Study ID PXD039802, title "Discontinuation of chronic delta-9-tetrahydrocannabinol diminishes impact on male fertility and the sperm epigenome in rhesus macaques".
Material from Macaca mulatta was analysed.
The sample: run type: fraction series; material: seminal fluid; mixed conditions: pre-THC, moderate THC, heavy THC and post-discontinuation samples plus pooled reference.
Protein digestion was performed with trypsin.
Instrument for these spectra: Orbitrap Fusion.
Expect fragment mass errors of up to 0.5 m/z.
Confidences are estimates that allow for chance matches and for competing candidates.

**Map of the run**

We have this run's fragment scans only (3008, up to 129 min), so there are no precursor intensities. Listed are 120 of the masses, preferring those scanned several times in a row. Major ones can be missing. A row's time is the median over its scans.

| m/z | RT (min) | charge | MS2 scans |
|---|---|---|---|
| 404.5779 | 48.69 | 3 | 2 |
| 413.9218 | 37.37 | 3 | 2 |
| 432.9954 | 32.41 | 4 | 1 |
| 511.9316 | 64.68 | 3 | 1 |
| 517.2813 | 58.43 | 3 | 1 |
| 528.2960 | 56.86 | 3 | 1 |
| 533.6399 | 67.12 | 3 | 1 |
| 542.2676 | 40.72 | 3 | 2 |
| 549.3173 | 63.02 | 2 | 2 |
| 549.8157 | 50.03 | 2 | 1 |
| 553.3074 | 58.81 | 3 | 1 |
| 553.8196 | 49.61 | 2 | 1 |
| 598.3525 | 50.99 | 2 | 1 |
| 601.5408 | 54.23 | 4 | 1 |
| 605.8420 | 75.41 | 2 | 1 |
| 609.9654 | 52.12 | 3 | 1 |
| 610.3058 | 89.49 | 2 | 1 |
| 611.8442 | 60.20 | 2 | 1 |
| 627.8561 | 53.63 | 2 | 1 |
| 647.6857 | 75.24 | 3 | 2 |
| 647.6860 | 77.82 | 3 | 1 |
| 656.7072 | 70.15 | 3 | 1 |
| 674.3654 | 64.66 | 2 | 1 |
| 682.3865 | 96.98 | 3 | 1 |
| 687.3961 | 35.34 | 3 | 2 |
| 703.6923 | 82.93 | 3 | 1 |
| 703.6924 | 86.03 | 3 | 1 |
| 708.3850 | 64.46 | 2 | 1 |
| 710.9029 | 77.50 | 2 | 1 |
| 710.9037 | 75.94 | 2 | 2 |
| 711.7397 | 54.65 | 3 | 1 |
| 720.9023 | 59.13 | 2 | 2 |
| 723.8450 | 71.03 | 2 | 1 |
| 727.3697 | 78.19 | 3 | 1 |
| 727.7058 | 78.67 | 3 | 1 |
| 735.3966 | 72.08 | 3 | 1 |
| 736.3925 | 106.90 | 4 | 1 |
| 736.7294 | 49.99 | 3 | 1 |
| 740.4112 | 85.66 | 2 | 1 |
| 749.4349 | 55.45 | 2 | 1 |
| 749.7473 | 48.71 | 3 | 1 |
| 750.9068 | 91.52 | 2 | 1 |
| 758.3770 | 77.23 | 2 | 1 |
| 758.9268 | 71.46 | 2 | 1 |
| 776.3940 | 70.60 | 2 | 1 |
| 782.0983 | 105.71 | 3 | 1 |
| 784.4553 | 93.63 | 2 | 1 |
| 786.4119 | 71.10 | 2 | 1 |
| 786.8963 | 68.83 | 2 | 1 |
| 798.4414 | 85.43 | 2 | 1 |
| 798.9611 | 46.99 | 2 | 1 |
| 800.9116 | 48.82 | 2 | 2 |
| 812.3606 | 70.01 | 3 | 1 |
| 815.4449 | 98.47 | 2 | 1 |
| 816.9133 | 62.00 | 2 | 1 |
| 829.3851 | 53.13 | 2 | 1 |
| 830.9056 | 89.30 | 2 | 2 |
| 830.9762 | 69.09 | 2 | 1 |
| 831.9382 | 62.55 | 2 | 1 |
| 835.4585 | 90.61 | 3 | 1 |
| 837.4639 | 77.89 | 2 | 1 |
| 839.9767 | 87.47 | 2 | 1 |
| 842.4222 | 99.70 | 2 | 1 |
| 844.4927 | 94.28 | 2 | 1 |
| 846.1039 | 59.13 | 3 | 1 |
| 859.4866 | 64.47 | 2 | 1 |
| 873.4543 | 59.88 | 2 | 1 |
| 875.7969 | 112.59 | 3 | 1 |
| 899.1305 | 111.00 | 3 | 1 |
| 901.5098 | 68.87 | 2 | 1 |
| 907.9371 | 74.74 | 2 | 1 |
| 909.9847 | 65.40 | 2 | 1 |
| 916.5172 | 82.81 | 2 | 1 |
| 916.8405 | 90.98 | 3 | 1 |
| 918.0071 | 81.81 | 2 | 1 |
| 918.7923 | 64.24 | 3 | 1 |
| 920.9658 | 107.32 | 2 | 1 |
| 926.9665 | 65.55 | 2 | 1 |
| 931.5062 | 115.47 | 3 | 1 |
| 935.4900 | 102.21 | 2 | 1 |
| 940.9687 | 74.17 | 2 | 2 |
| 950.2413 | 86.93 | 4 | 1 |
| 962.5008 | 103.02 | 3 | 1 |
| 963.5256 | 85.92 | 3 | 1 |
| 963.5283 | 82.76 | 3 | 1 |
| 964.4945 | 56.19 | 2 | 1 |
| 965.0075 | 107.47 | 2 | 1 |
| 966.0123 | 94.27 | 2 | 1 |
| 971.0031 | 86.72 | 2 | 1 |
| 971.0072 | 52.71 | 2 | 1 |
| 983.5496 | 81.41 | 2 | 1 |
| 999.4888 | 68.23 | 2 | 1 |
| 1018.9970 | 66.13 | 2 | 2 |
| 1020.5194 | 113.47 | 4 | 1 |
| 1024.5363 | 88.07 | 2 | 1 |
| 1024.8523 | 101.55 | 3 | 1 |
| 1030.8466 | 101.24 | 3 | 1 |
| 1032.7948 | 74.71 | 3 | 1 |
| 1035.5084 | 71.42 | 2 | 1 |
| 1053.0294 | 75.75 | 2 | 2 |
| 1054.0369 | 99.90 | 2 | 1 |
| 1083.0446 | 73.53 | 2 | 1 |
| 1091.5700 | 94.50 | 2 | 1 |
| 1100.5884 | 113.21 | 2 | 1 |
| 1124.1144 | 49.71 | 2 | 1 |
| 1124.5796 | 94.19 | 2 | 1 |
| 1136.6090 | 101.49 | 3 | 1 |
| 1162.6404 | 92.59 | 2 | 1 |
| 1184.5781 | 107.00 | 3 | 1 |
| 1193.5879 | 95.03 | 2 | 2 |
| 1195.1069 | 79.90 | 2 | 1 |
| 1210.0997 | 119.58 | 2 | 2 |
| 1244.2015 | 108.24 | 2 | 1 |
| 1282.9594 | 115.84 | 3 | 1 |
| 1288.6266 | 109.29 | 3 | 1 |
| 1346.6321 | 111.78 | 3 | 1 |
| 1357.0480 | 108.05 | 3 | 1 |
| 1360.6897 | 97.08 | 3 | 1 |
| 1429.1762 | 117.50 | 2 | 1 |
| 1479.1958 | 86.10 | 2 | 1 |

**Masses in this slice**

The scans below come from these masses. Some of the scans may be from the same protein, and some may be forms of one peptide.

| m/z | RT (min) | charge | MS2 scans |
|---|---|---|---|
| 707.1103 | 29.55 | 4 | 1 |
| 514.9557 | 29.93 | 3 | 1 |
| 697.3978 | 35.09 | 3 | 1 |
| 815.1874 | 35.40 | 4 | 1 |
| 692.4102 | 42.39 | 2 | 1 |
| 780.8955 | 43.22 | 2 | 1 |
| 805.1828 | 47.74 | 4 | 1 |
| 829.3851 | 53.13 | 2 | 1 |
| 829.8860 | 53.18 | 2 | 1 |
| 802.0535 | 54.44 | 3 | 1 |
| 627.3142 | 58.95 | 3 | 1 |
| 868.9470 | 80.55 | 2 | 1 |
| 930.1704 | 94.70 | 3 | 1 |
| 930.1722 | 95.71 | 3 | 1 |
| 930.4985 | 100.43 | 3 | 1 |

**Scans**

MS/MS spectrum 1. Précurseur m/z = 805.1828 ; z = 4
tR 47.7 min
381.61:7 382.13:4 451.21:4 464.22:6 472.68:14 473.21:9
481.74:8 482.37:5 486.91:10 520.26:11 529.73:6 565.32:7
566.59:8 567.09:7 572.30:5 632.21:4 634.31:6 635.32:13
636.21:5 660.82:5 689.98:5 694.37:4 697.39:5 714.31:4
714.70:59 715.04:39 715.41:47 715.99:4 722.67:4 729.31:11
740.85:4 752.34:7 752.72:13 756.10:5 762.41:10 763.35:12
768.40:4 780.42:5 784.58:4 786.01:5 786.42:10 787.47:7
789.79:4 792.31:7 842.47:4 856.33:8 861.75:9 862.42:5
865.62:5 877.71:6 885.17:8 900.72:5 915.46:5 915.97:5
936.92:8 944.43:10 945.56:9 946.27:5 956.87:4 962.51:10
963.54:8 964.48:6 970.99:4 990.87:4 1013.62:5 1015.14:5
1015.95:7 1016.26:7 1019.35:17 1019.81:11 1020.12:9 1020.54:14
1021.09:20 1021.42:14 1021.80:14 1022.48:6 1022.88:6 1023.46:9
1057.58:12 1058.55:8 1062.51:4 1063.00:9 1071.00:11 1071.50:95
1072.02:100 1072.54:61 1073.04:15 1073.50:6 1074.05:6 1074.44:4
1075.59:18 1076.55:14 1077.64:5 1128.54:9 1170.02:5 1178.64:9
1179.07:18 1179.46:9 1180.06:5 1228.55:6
Annotated peaks:
  451.21 y1+
  565.32 y2+
  694.37 y3+
  1023.46 y12++
  1072.02 y13++
  715.41 y13+++
  1128.54 y14++
  1179.07 y15++
  520.26 b2+
  634.31 b3+
  762.41 b4+
  962.51 b6+
  1075.59 b7+
  944.43 b6-H2O+
  1057.58 b7-H2O+
  752.72 b11++ or y14+++
  963.54 b6+ isotope
  1076.55 b7+ isotope
Match: (+304.21)-SQNQVTIPSQ(+0.98)DQEHGHK(+304.21)ENK(+304.21) [0.45]; (+304.21)-SQN(+0.98)QVTIPSQDQEHGHK(+304.21)ENK(+304.21) [0.25]; (+304.21)-SQNQVTIPSQDQ(+0.98)EHGHK(+304.21)ENK(+304.21) [0.15]; (+304.21)-SQ(+0.98)NQVTIPSQDQEHGHK(+304.21)ENK(+304.21) [0.05]
Same sequence; the site is what is uncertain.
Protein: Semenogelin-2 (SEMG2, Q95196)

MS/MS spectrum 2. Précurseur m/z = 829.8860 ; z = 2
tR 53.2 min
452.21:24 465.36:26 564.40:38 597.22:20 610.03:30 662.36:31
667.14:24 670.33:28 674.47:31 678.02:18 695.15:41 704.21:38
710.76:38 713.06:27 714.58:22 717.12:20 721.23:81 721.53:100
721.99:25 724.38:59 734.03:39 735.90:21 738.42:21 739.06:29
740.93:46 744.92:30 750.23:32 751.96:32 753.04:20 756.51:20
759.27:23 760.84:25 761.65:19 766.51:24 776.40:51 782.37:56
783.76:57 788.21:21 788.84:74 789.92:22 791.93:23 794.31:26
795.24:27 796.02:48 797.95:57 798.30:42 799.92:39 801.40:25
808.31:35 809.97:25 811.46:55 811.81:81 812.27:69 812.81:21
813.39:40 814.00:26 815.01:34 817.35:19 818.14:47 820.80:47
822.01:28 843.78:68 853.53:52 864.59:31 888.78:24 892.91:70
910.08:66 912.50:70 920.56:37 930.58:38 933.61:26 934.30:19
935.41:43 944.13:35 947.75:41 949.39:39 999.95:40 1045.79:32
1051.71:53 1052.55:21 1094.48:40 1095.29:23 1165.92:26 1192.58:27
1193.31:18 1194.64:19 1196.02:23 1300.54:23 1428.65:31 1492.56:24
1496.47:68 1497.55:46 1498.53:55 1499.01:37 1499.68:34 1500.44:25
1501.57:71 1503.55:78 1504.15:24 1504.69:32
Annotated peaks:
  738.42 y6+
  934.30 y8+
  1094.48 y9+
  1193.31 y10+
  597.22 y10++
  465.36 b1+
  564.40 b2+
  724.38 b3+
  920.56 b5+
  1192.58 b8+
  820.80 p-H2O++
  1095.29 y9+ isotope
Match: (+304.21)-C(+57.02)VC(+57.02)PVSNAMC(+57.02)R isolated at M+1 [0.50]
Protein: EGF-containing fibulin-like extracellular matrix protein 1 (EFEMP1, A0A1D5RH71), if the peptide is right

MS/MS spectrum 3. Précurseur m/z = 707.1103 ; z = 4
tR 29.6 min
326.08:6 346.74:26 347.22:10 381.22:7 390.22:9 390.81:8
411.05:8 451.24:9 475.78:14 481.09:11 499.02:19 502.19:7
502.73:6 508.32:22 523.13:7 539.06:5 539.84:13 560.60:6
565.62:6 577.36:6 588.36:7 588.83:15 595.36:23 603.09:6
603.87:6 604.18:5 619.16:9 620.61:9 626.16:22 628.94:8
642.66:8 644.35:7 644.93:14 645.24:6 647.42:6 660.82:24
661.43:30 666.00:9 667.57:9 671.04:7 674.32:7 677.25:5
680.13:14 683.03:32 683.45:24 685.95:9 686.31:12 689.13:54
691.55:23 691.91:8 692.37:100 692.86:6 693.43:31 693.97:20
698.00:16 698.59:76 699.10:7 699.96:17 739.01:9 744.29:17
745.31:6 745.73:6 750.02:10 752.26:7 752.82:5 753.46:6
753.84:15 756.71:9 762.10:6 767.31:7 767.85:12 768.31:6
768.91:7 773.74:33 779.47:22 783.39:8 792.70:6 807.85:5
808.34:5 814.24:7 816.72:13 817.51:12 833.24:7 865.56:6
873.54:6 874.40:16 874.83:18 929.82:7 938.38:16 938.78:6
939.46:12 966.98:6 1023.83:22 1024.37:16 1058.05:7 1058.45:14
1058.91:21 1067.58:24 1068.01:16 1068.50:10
Annotated peaks:
  451.24 y1+
  508.32 y2+
  595.36 y3+
  692.37 y4+
  779.47 y5+
  783.39 b5+
  660.82 b10++
  938.38 b15++
  966.98 b16++
  683.03 b17+++
  1067.58 b18++
  773.74 b20+++
  539.84 b8++ or y8++
  874.40 y14++ or b14++
Match: (+304.21)-GGQVHHGTQNPSQDQGNSPSGK(+304.21) [0.99]
Protein: Semenogelin-2 (SEMG2, Q95196)

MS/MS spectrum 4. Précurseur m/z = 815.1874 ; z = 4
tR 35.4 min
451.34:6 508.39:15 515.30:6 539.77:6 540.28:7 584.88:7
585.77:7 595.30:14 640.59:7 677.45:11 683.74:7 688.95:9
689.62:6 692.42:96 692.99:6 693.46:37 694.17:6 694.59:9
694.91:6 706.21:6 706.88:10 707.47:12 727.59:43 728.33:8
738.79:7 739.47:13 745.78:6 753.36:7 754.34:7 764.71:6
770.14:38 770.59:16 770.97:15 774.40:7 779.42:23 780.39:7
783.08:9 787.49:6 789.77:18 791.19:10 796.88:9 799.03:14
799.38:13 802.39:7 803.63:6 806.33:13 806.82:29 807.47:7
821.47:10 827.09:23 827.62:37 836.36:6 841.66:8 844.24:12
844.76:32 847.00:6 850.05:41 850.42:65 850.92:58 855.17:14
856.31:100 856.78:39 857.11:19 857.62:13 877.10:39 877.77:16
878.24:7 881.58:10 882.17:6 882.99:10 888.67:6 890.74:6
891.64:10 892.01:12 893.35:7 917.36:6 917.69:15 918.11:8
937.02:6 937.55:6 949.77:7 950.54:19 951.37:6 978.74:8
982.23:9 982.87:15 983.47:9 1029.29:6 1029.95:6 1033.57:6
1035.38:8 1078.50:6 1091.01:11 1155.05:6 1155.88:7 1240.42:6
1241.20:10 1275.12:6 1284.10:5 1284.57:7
Compared with scan 3, this peptide measures about 432.31 Da heavier. Recurring here: that scan's y1+, y2+, y3+, y4+ and y5+. Moved by the same mass, divided by the ion's charge: scan 3's b10++ to 877.10 (b11++ here).
Annotated peaks:
  451.34 y1+
  508.39 y2+
  595.30 y3+
  692.42 y4+
  779.42 y5+
  950.54 y7+
  753.36 y12++
  877.10 b11++
  770.14 b16+++
  856.31 b19+++
  727.59 y18+++ or b15+++
  1091.01 y18++ or b15++
  780.39 y5+ isotope
  951.37 y7+ isotope
Match: (+304.21)-K(+304.21)GGQVHHGTQNPSQDQGNSPSGK(+304.21) [0.99]
Protein: Semenogelin-2 (SEMG2, Q95196)

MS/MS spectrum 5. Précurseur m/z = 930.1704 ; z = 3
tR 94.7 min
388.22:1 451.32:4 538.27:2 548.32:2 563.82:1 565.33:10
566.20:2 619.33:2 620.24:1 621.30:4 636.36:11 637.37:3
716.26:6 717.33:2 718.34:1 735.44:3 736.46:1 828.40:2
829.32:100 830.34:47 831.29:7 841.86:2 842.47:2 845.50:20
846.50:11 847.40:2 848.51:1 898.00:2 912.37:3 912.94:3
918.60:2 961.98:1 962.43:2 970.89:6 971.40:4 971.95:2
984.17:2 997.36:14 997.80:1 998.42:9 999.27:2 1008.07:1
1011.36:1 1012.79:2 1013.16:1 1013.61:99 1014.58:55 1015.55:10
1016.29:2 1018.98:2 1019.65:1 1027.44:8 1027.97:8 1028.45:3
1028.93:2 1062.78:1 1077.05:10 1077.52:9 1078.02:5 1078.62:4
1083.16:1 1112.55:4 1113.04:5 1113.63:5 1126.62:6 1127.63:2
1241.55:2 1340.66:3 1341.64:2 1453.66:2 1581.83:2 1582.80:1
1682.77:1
Annotated peaks:
  451.32 y1+
  565.33 y2+
  636.36 y3+
  912.94 y13++
  1340.66 b10+
  1453.66 b11+
  1581.83 b12+
  970.89 b15++
  1077.05 b17++
  1112.55 b18++
  548.32 y2-NH3+
  619.33 y3-NH3+
  845.50 b6-H2O+
  566.20 y2+ isotope
  637.37 y3+ isotope
  846.50 b6-H2O+ isotope
  1341.64 b10+ isotope
  1582.80 b12+ isotope
Match: (+304.21)-TQGGSQTNYVLQTEELVANK(+304.21) [0.99]
Protein: Semenogelin-2 (SEMG2, Q95196)

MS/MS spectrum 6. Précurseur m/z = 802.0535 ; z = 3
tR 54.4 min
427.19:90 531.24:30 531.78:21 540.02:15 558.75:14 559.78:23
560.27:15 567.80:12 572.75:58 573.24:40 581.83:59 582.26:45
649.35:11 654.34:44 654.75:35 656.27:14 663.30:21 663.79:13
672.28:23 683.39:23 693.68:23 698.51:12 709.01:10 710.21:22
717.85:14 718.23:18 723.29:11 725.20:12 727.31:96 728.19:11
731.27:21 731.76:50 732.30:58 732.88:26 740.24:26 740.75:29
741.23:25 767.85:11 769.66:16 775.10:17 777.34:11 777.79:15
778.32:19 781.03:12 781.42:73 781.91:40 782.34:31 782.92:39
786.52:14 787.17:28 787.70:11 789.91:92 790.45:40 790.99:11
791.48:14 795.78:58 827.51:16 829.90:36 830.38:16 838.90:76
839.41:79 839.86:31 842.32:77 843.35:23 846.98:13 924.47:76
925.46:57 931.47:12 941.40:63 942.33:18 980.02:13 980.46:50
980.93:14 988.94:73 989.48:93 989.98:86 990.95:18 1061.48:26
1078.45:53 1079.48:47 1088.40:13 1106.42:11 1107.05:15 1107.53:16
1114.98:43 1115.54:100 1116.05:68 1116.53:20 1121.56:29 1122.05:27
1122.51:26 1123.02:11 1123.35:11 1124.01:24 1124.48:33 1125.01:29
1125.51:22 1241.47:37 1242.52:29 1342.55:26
Annotated peaks:
  427.19 y3+
  656.27 y5+
  727.31 y6+
  842.32 y7+
  941.40 y8+
  1078.45 y9+
  540.02 y9++
  1241.47 y10+
  1342.55 y11+
  672.28 y11++
  740.24 y12++
  683.39 b4+
  924.47 b6+
  1061.48 b7+
  581.83 b8++
  731.76 b10++
  781.42 b11++
  839.41 b12++
  931.47 b14++
  988.94 b15++
  1114.98 b17++
  795.78 p-H2O+++
  728.19 y6+ isotope
  843.35 y7+ isotope
  925.46 b6+ isotope
  942.33 y8+ isotope
  1242.52 y10+ isotope
Match: (+304.21)-GSFSIQHTYHVDANDHDR isolated at M+1 [0.99]
Protein: Semenogelin-2 (SEMG2, Q95196)

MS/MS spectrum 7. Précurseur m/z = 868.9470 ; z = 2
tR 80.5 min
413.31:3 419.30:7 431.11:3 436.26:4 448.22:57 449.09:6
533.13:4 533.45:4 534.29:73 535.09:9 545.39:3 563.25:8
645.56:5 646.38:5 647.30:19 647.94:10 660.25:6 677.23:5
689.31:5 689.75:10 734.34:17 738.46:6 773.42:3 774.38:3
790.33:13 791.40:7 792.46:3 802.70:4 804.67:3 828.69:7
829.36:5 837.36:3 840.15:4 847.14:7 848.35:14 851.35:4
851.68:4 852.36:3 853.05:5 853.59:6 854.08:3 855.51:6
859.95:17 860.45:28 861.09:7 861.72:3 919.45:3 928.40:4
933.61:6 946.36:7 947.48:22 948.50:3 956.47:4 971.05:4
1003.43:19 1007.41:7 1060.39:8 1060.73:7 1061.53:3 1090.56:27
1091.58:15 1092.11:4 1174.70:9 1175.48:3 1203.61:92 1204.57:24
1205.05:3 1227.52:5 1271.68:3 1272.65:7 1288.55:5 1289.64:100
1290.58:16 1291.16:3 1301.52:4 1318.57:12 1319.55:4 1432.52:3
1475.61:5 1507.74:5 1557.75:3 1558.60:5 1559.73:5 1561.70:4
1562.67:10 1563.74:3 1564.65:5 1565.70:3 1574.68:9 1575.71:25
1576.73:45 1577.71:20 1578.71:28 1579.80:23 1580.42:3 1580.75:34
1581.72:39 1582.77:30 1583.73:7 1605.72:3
Annotated peaks:
  448.22 y3+
  563.25 y4+
  677.23 y5+
  790.33 y6+
  946.36 y8+
  1003.43 y9+
  1090.56 y10+
  1203.61 y11+
  1318.57 y12+
  419.30 b1+
  534.29 b2+
  647.30 b3+
  734.34 b4+
  791.40 b5+
  848.35 b6+
  947.48 b7+
  1174.70 b9+
  1289.64 b10+
  1475.61 b11+
  1562.67 b12+
  928.40 y8-H2O+
  774.38 b5-NH3+
  1271.68 b10-H2O+
  1272.65 b10-NH3+
  919.45 a7+
  859.95 p-H2O++
  449.09 y3+ isotope
  535.09 b2+ isotope
  792.46 b5+ isotope
  948.50 b7+ isotope
  1091.58 y10+ isotope
  1204.57 y11+ isotope
  1290.58 b10+ isotope
  1319.55 y12+ isotope
  1563.74 b12+ isotope
Match: (+304.21)-NDLSGGVLNDWSR [0.99]
Protein: Ectodysplasin-A (EDA, F7EZD2)

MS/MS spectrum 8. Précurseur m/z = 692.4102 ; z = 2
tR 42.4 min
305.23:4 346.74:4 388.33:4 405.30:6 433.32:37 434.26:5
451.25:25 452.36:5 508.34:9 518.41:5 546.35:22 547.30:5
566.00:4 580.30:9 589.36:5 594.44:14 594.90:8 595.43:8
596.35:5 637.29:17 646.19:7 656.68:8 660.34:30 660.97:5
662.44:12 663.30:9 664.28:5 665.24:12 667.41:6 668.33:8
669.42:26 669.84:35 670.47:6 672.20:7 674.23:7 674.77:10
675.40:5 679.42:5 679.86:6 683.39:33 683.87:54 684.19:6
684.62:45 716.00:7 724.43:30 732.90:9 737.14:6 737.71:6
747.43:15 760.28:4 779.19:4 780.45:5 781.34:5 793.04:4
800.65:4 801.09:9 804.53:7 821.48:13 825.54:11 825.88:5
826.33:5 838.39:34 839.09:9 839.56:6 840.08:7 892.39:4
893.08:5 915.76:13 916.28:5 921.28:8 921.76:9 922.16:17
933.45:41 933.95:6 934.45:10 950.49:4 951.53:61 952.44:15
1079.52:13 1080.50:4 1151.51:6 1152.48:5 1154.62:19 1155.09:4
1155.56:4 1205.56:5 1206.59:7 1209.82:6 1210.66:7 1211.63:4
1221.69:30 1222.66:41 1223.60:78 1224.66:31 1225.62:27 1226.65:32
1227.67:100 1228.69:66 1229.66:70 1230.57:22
Annotated peaks:
  451.25 y1+
  580.30 y2+
  637.29 y3+
  724.43 y4+
  838.39 y5+
  951.53 y6+
  546.35 b2+
  660.34 b3+
  747.43 b4+
  804.53 b5+
  933.45 b6+
  821.48 y5-NH3+
  405.30 a1+
  518.41 a2+
  433.32 b1+ or y1-H2O+
  683.39 p-H2O++
  452.36 y1+ isotope
  547.30 b2+ isotope
  952.44 y6+ isotope
Match: (+304.21)-QLNSGEK(+304.21) [0.99]
Protein: Semenogelin-2 (SEMG2, Q95196)

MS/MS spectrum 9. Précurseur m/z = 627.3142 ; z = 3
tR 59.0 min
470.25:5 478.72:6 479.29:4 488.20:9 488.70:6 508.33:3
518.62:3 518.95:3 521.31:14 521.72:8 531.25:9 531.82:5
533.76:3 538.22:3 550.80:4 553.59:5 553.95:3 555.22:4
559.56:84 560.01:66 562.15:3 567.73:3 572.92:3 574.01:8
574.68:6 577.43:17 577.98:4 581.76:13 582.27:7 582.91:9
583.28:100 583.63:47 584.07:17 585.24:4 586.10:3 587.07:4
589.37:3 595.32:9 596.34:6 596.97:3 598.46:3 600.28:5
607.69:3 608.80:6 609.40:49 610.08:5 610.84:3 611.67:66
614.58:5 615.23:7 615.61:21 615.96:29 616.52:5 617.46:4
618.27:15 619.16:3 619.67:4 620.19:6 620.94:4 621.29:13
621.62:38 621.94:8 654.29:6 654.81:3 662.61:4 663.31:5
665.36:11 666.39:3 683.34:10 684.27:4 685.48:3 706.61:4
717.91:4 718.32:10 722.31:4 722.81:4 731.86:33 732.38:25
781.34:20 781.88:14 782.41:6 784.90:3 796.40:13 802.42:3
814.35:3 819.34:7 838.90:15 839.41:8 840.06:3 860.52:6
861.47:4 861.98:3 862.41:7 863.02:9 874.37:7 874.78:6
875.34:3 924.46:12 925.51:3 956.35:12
Annotated peaks:
  555.22 y5+
  718.32 y6+
  819.34 y7+
  956.35 y8+
  683.34 b4+
  796.40 b5+
  924.46 b6+
  531.25 b7++
  581.76 b8++
  731.86 b10++
  781.34 b11++
  838.90 b12++
  559.56 b12+++
  583.28 b13+++
  665.36 b4-H2O+
  621.62 p-H2O+++
  666.39 b4-H2O+ isotope
  684.27 b4+ isotope
  925.51 b6+ isotope
Match: (+304.21)-GSFSIQHTYHVDAN [0.99]
Protein: Semenogelin-2 (SEMG2, Q95196)

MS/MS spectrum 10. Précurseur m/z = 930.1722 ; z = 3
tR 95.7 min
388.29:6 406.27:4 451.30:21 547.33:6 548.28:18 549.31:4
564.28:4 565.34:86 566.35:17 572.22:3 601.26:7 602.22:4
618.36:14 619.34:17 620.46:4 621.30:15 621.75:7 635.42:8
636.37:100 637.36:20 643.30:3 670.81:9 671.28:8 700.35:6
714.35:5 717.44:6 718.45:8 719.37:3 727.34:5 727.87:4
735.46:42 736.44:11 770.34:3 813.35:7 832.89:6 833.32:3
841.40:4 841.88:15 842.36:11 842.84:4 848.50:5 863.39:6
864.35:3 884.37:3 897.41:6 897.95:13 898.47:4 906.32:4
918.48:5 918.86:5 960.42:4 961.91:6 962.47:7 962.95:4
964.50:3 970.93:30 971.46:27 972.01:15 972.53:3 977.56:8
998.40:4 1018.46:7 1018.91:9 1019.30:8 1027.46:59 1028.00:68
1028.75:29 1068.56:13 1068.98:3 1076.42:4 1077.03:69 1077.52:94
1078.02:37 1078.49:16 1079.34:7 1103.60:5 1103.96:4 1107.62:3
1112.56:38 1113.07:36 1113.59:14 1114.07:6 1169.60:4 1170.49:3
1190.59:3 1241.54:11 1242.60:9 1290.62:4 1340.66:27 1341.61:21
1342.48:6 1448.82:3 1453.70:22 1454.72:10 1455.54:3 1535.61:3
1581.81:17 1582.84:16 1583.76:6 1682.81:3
The same precursor as scan 5. The peaks in common include that scan's b11+, b12+, b15++, b17++, b18++, y1+, y2+ and y3+.
Annotated peaks:
  451.30 y1+
  565.34 y2+
  636.37 y3+
  735.46 y4+
  848.50 y5+
  977.56 y6+
  1448.82 y10+
  406.27 b1+
  863.39 b6+
  964.50 b7+
  1241.54 b9+
  621.30 b9++
  1340.66 b10+
  670.81 b10++
  1453.70 b11+
  727.34 b11++
  1581.81 b12+
  1682.81 b13+
  841.88 b13++
  970.93 b15++
  1077.52 b17++
  1112.56 b18++
  1169.60 b19++
  547.33 y2-H2O+
  548.28 y2-NH3+
  618.36 y3-H2O+
  619.34 y3-NH3+
  1190.59 y8-NH3+
  832.89 b13-H2O++
  897.41 b14-H2O++
  961.91 b15-H2O++
  1103.60 b18-H2O++
  1027.46 b16++ or y15++
  549.31 y2-NH3+ isotope
  566.35 y2+ isotope
  620.46 y3-NH3+ isotope
  637.36 y3+ isotope
  736.44 y4+ isotope
  864.35 b6+ isotope
  1242.60 b9+ isotope
  1341.61 b10+ isotope
  1454.72 b11+ isotope
  1582.84 b12+ isotope
Match: (+304.21)-TQGGSQTNYVLQTEELVANK(+304.21) [0.99]
Protein: Semenogelin-2 (SEMG2, Q95196)

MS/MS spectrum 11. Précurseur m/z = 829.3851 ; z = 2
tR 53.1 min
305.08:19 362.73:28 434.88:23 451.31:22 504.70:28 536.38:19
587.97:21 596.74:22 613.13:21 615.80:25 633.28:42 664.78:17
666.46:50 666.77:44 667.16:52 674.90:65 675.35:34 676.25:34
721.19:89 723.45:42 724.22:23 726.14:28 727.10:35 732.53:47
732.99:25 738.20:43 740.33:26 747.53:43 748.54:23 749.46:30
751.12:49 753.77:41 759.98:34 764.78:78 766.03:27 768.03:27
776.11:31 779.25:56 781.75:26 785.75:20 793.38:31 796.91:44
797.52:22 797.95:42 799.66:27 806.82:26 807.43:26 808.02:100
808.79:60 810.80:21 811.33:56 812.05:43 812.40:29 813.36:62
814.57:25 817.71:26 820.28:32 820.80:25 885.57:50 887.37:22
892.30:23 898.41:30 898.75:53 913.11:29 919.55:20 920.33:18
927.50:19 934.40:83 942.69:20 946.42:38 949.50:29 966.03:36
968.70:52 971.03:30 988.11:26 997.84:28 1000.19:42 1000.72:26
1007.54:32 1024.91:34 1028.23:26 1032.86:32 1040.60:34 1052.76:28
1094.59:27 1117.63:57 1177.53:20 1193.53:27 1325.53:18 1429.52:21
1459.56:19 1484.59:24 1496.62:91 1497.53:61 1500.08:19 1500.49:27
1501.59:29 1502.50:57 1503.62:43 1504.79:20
Annotated peaks:
  738.20 y6+
  934.40 y8+
  1094.59 y9+
  1193.53 y10+
  1007.54 b6+
  536.38 a2+
  820.28 p-H2O++
Match: (+304.21)-C(+57.02)VC(+57.02)PVSNAMC(+57.02)R [0.90]
Protein: EGF-containing fibulin-like extracellular matrix protein 1 (EFEMP1, A0A1D5RH71)

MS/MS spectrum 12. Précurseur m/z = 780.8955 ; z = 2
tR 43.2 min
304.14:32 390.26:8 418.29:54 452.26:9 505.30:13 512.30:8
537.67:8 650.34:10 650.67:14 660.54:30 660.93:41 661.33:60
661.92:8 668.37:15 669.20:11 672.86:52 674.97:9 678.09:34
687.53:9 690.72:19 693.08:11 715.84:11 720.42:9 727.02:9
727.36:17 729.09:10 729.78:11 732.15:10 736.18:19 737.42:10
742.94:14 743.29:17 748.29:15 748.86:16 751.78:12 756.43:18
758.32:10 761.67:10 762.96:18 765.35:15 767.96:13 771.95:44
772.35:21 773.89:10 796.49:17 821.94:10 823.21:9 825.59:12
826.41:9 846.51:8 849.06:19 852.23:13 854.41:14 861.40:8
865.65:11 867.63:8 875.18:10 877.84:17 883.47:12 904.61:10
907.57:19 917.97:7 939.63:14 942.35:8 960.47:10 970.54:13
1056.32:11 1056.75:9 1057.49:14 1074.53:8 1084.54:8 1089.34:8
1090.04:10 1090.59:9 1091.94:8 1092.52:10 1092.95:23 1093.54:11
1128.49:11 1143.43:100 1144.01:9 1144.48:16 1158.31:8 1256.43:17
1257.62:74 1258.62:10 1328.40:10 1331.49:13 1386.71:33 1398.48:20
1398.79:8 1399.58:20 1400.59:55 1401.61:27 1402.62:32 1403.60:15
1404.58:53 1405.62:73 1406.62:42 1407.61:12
Annotated peaks:
  304.14 y2+
  678.09 y6+
  765.35 y7+
  1056.32 y9+
  1143.43 y10+
  418.29 b1+
  505.30 b2+
  668.37 b3+
  796.49 b4+
  883.47 b5+
  970.54 b6+
  1057.49 b7+
  1128.49 b8+
  1257.62 b9+
  1386.71 b10+
  748.29 y7-NH3+
  650.34 b3-H2O+
  390.26 a1+
  771.95 p-H2O++
  1258.62 b9+ isotope
Match: (+304.21)-ISYQSSSAEER [0.99]
Protein: Semenogelin-2 (SEMG2, Q95196)

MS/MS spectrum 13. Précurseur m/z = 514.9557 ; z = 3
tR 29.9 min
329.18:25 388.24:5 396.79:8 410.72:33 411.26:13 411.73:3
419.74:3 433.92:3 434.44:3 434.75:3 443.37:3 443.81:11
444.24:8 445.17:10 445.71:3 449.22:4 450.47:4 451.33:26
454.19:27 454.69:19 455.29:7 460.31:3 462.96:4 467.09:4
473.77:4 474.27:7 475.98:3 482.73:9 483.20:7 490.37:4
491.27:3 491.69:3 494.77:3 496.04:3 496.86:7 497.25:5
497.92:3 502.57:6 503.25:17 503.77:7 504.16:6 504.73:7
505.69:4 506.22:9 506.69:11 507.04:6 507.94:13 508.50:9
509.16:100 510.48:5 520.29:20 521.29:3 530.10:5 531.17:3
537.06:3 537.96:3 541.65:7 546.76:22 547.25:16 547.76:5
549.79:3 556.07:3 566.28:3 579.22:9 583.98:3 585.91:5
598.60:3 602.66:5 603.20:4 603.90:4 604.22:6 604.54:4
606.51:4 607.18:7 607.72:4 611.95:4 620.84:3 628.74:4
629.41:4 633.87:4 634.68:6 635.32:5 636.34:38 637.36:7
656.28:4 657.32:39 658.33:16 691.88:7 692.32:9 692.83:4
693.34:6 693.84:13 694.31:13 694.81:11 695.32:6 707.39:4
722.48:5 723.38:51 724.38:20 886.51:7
Annotated peaks:
  451.33 y1+
  579.22 y2+
  636.34 y3+
  723.38 y4+
  886.51 y5+
  443.81 y5++
  520.29 b2+
  657.32 b3+
  329.18 b3++
  410.72 b4++
  454.19 b5++
  482.73 b6++
  546.76 b7++
  445.17 b5-H2O++
  503.25 b2-NH3+ or y6-H2O++
  509.16 p-H2O+++
  521.29 b2+ isotope
  637.36 y3+ isotope
  658.33 b3+ isotope
  724.38 y4+ isotope
Match: (+304.21)-SQHYSGQK(+304.21) [0.99]
Protein: Semenogelin-2 (SEMG2, Q95196)

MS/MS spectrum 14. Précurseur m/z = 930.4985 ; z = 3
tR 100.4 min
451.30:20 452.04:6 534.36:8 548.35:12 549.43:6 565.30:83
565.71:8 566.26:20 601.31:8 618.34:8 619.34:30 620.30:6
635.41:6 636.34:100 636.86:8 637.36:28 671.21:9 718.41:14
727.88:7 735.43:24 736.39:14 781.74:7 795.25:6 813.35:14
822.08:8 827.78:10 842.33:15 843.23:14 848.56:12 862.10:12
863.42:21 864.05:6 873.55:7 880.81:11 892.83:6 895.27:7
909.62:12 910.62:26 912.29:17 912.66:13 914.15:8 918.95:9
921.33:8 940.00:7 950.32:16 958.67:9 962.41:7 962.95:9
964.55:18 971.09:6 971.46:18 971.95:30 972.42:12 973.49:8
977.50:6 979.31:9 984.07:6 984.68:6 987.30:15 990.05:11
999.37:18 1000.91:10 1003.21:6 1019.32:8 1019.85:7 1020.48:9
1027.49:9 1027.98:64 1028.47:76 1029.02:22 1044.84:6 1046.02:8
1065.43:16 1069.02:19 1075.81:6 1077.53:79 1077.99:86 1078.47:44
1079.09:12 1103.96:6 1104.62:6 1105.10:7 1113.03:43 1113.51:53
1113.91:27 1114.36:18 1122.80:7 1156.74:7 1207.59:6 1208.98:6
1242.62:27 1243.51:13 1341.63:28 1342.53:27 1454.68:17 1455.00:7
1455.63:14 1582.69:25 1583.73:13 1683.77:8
Against scan 10, the neutral mass is about 0.98 Da heavier. Recurring here: scan 10's b13++, b17++, y1+, y2+, y3+, y4+, y5+ and y6+.
Annotated peaks:
  451.30 y1+
  565.30 y2+
  636.34 y3+
  735.43 y4+
  848.56 y5+
  977.50 y6+
  1207.59 y8+
  1027.49 y15++
  1242.62 b9+
  1341.63 b10+
  671.21 b10++
  1454.68 b11+
  727.88 b11++
  1582.69 b12+
  1683.77 b13+
  842.33 b13++
  971.95 b15++
  1028.47 b16++
  1077.99 b17++
  1113.51 b18++
  548.35 y2-NH3+
  618.34 y3-H2O+
  619.34 y3-NH3+
  962.41 b15-H2O++
  718.41 y4-NH3+ or b5-H2O+
  620.30 y3-NH3+ isotope
  1243.51 b9+ isotope
  1342.53 b10+ isotope
  1583.73 b12+ isotope
Match: (+304.21)-TQ(+0.98)GGSQTNYVLQTEELVANK(+304.21) [0.60]; (+304.21)-TQGGSQTN(+0.98)YVLQTEELVANK(+304.21) [0.20]
Same sequence; the site is what is uncertain.
Protein: Semenogelin-2 (SEMG2, Q95196), if the peptide is right

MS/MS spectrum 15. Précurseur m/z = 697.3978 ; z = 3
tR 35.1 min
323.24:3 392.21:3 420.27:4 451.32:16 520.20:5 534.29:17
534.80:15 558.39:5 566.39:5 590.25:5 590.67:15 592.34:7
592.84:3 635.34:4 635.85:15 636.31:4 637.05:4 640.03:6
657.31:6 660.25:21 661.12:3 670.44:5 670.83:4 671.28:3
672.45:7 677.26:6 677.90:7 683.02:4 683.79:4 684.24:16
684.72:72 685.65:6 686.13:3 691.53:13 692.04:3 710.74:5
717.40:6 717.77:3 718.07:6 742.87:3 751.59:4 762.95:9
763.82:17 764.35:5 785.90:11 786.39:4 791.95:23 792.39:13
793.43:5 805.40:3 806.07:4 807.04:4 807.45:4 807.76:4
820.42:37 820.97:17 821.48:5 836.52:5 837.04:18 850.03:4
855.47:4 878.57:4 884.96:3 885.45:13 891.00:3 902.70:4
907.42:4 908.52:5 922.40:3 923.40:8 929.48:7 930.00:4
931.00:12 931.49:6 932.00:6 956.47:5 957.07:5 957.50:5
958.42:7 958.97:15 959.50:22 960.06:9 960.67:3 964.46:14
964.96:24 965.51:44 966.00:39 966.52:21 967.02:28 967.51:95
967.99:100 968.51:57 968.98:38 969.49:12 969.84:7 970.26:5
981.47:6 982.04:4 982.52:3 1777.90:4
Against scan 13, the neutral mass is about 547.33 Da heavier. The peaks in common include scan 13's b2+, b3+ and y1+. Moved by the same mass, divided by the ion's charge: scan 13's y5++ to 717.40 (y7++ here).
Annotated peaks:
  451.32 y1+
  566.39 y2+
  592.34 y5++
  635.85 y6++
  717.40 y7++
  785.90 y8++
  850.03 y9++
  392.21 b1+
  520.20 b2+
  657.31 b3+
  907.42 b5+
  964.46 b6+
  762.95 b8++
  792.39 a4+
  820.42 b4+ or b9++
  691.53 p-H2O+++
Match: (+304.21)-SQHYSGQK(+304.21)DK(+304.21) [0.90]
Protein: Semenogelin-2 (SEMG2, Q95196)

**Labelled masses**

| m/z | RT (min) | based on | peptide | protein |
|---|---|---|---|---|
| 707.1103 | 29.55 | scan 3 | (+304.21)-GGQVHHGTQNPSQDQGNSPSGK(+304.21) | SEMG2 |
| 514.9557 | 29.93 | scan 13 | (+304.21)-SQHYSGQK(+304.21) | SEMG2 |
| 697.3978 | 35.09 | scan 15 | (+304.21)-SQHYSGQK(+304.21)DK(+304.21) | SEMG2 |
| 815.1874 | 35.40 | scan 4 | (+304.21)-K(+304.21)GGQVHHGTQNPSQDQGNSPSGK(+304.21) | SEMG2 |
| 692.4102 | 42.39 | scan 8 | (+304.21)-QLNSGEK(+304.21) | SEMG2 |
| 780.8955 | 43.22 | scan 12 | (+304.21)-ISYQSSSAEER | SEMG2 |
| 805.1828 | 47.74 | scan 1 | (+304.21)-SQNQVTIPSQ(+0.98)DQEHGHK(+304.21)ENK(+304.21) (site uncertain) | SEMG2 |
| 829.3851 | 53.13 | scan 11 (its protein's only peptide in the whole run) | (+304.21)-C(+57.02)VC(+57.02)PVSNAMC(+57.02)R | EFEMP1 (rests on one peptide) |
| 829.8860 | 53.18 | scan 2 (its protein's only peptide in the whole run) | (+304.21)-C(+57.02)VC(+57.02)PVSNAMC(+57.02)R isolated at M+1 (uncertain) | EFEMP1, if the peptide is right (rests on one peptide) |
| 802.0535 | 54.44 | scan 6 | (+304.21)-GSFSIQHTYHVDANDHDR isolated at M+1 | SEMG2 |
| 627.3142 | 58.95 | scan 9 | (+304.21)-GSFSIQHTYHVDAN | SEMG2 |
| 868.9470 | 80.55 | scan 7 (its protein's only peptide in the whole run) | (+304.21)-NDLSGGVLNDWSR | EDA (rests on one peptide) |
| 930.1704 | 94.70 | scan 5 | (+304.21)-TQGGSQTNYVLQTEELVANK(+304.21) | SEMG2 |
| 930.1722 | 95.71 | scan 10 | (+304.21)-TQGGSQTNYVLQTEELVANK(+304.21) | SEMG2 |
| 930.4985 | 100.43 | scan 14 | (+304.21)-TQ(+0.98)GGSQTNYVLQTEELVANK(+304.21) (uncertain) | SEMG2, if the peptide is right |

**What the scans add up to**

- Scans 1, 3, 4, 5, 6, 8, 9, 10, 12, 13 and 15: 10 peptides of Semenogelin-2 (SEMG2, Q95196). These scans cover residues 45-54, 61-78, 131-153, 186-205, 330-360 and 541-547 of its 706 residues. Scan 14 may belong here too.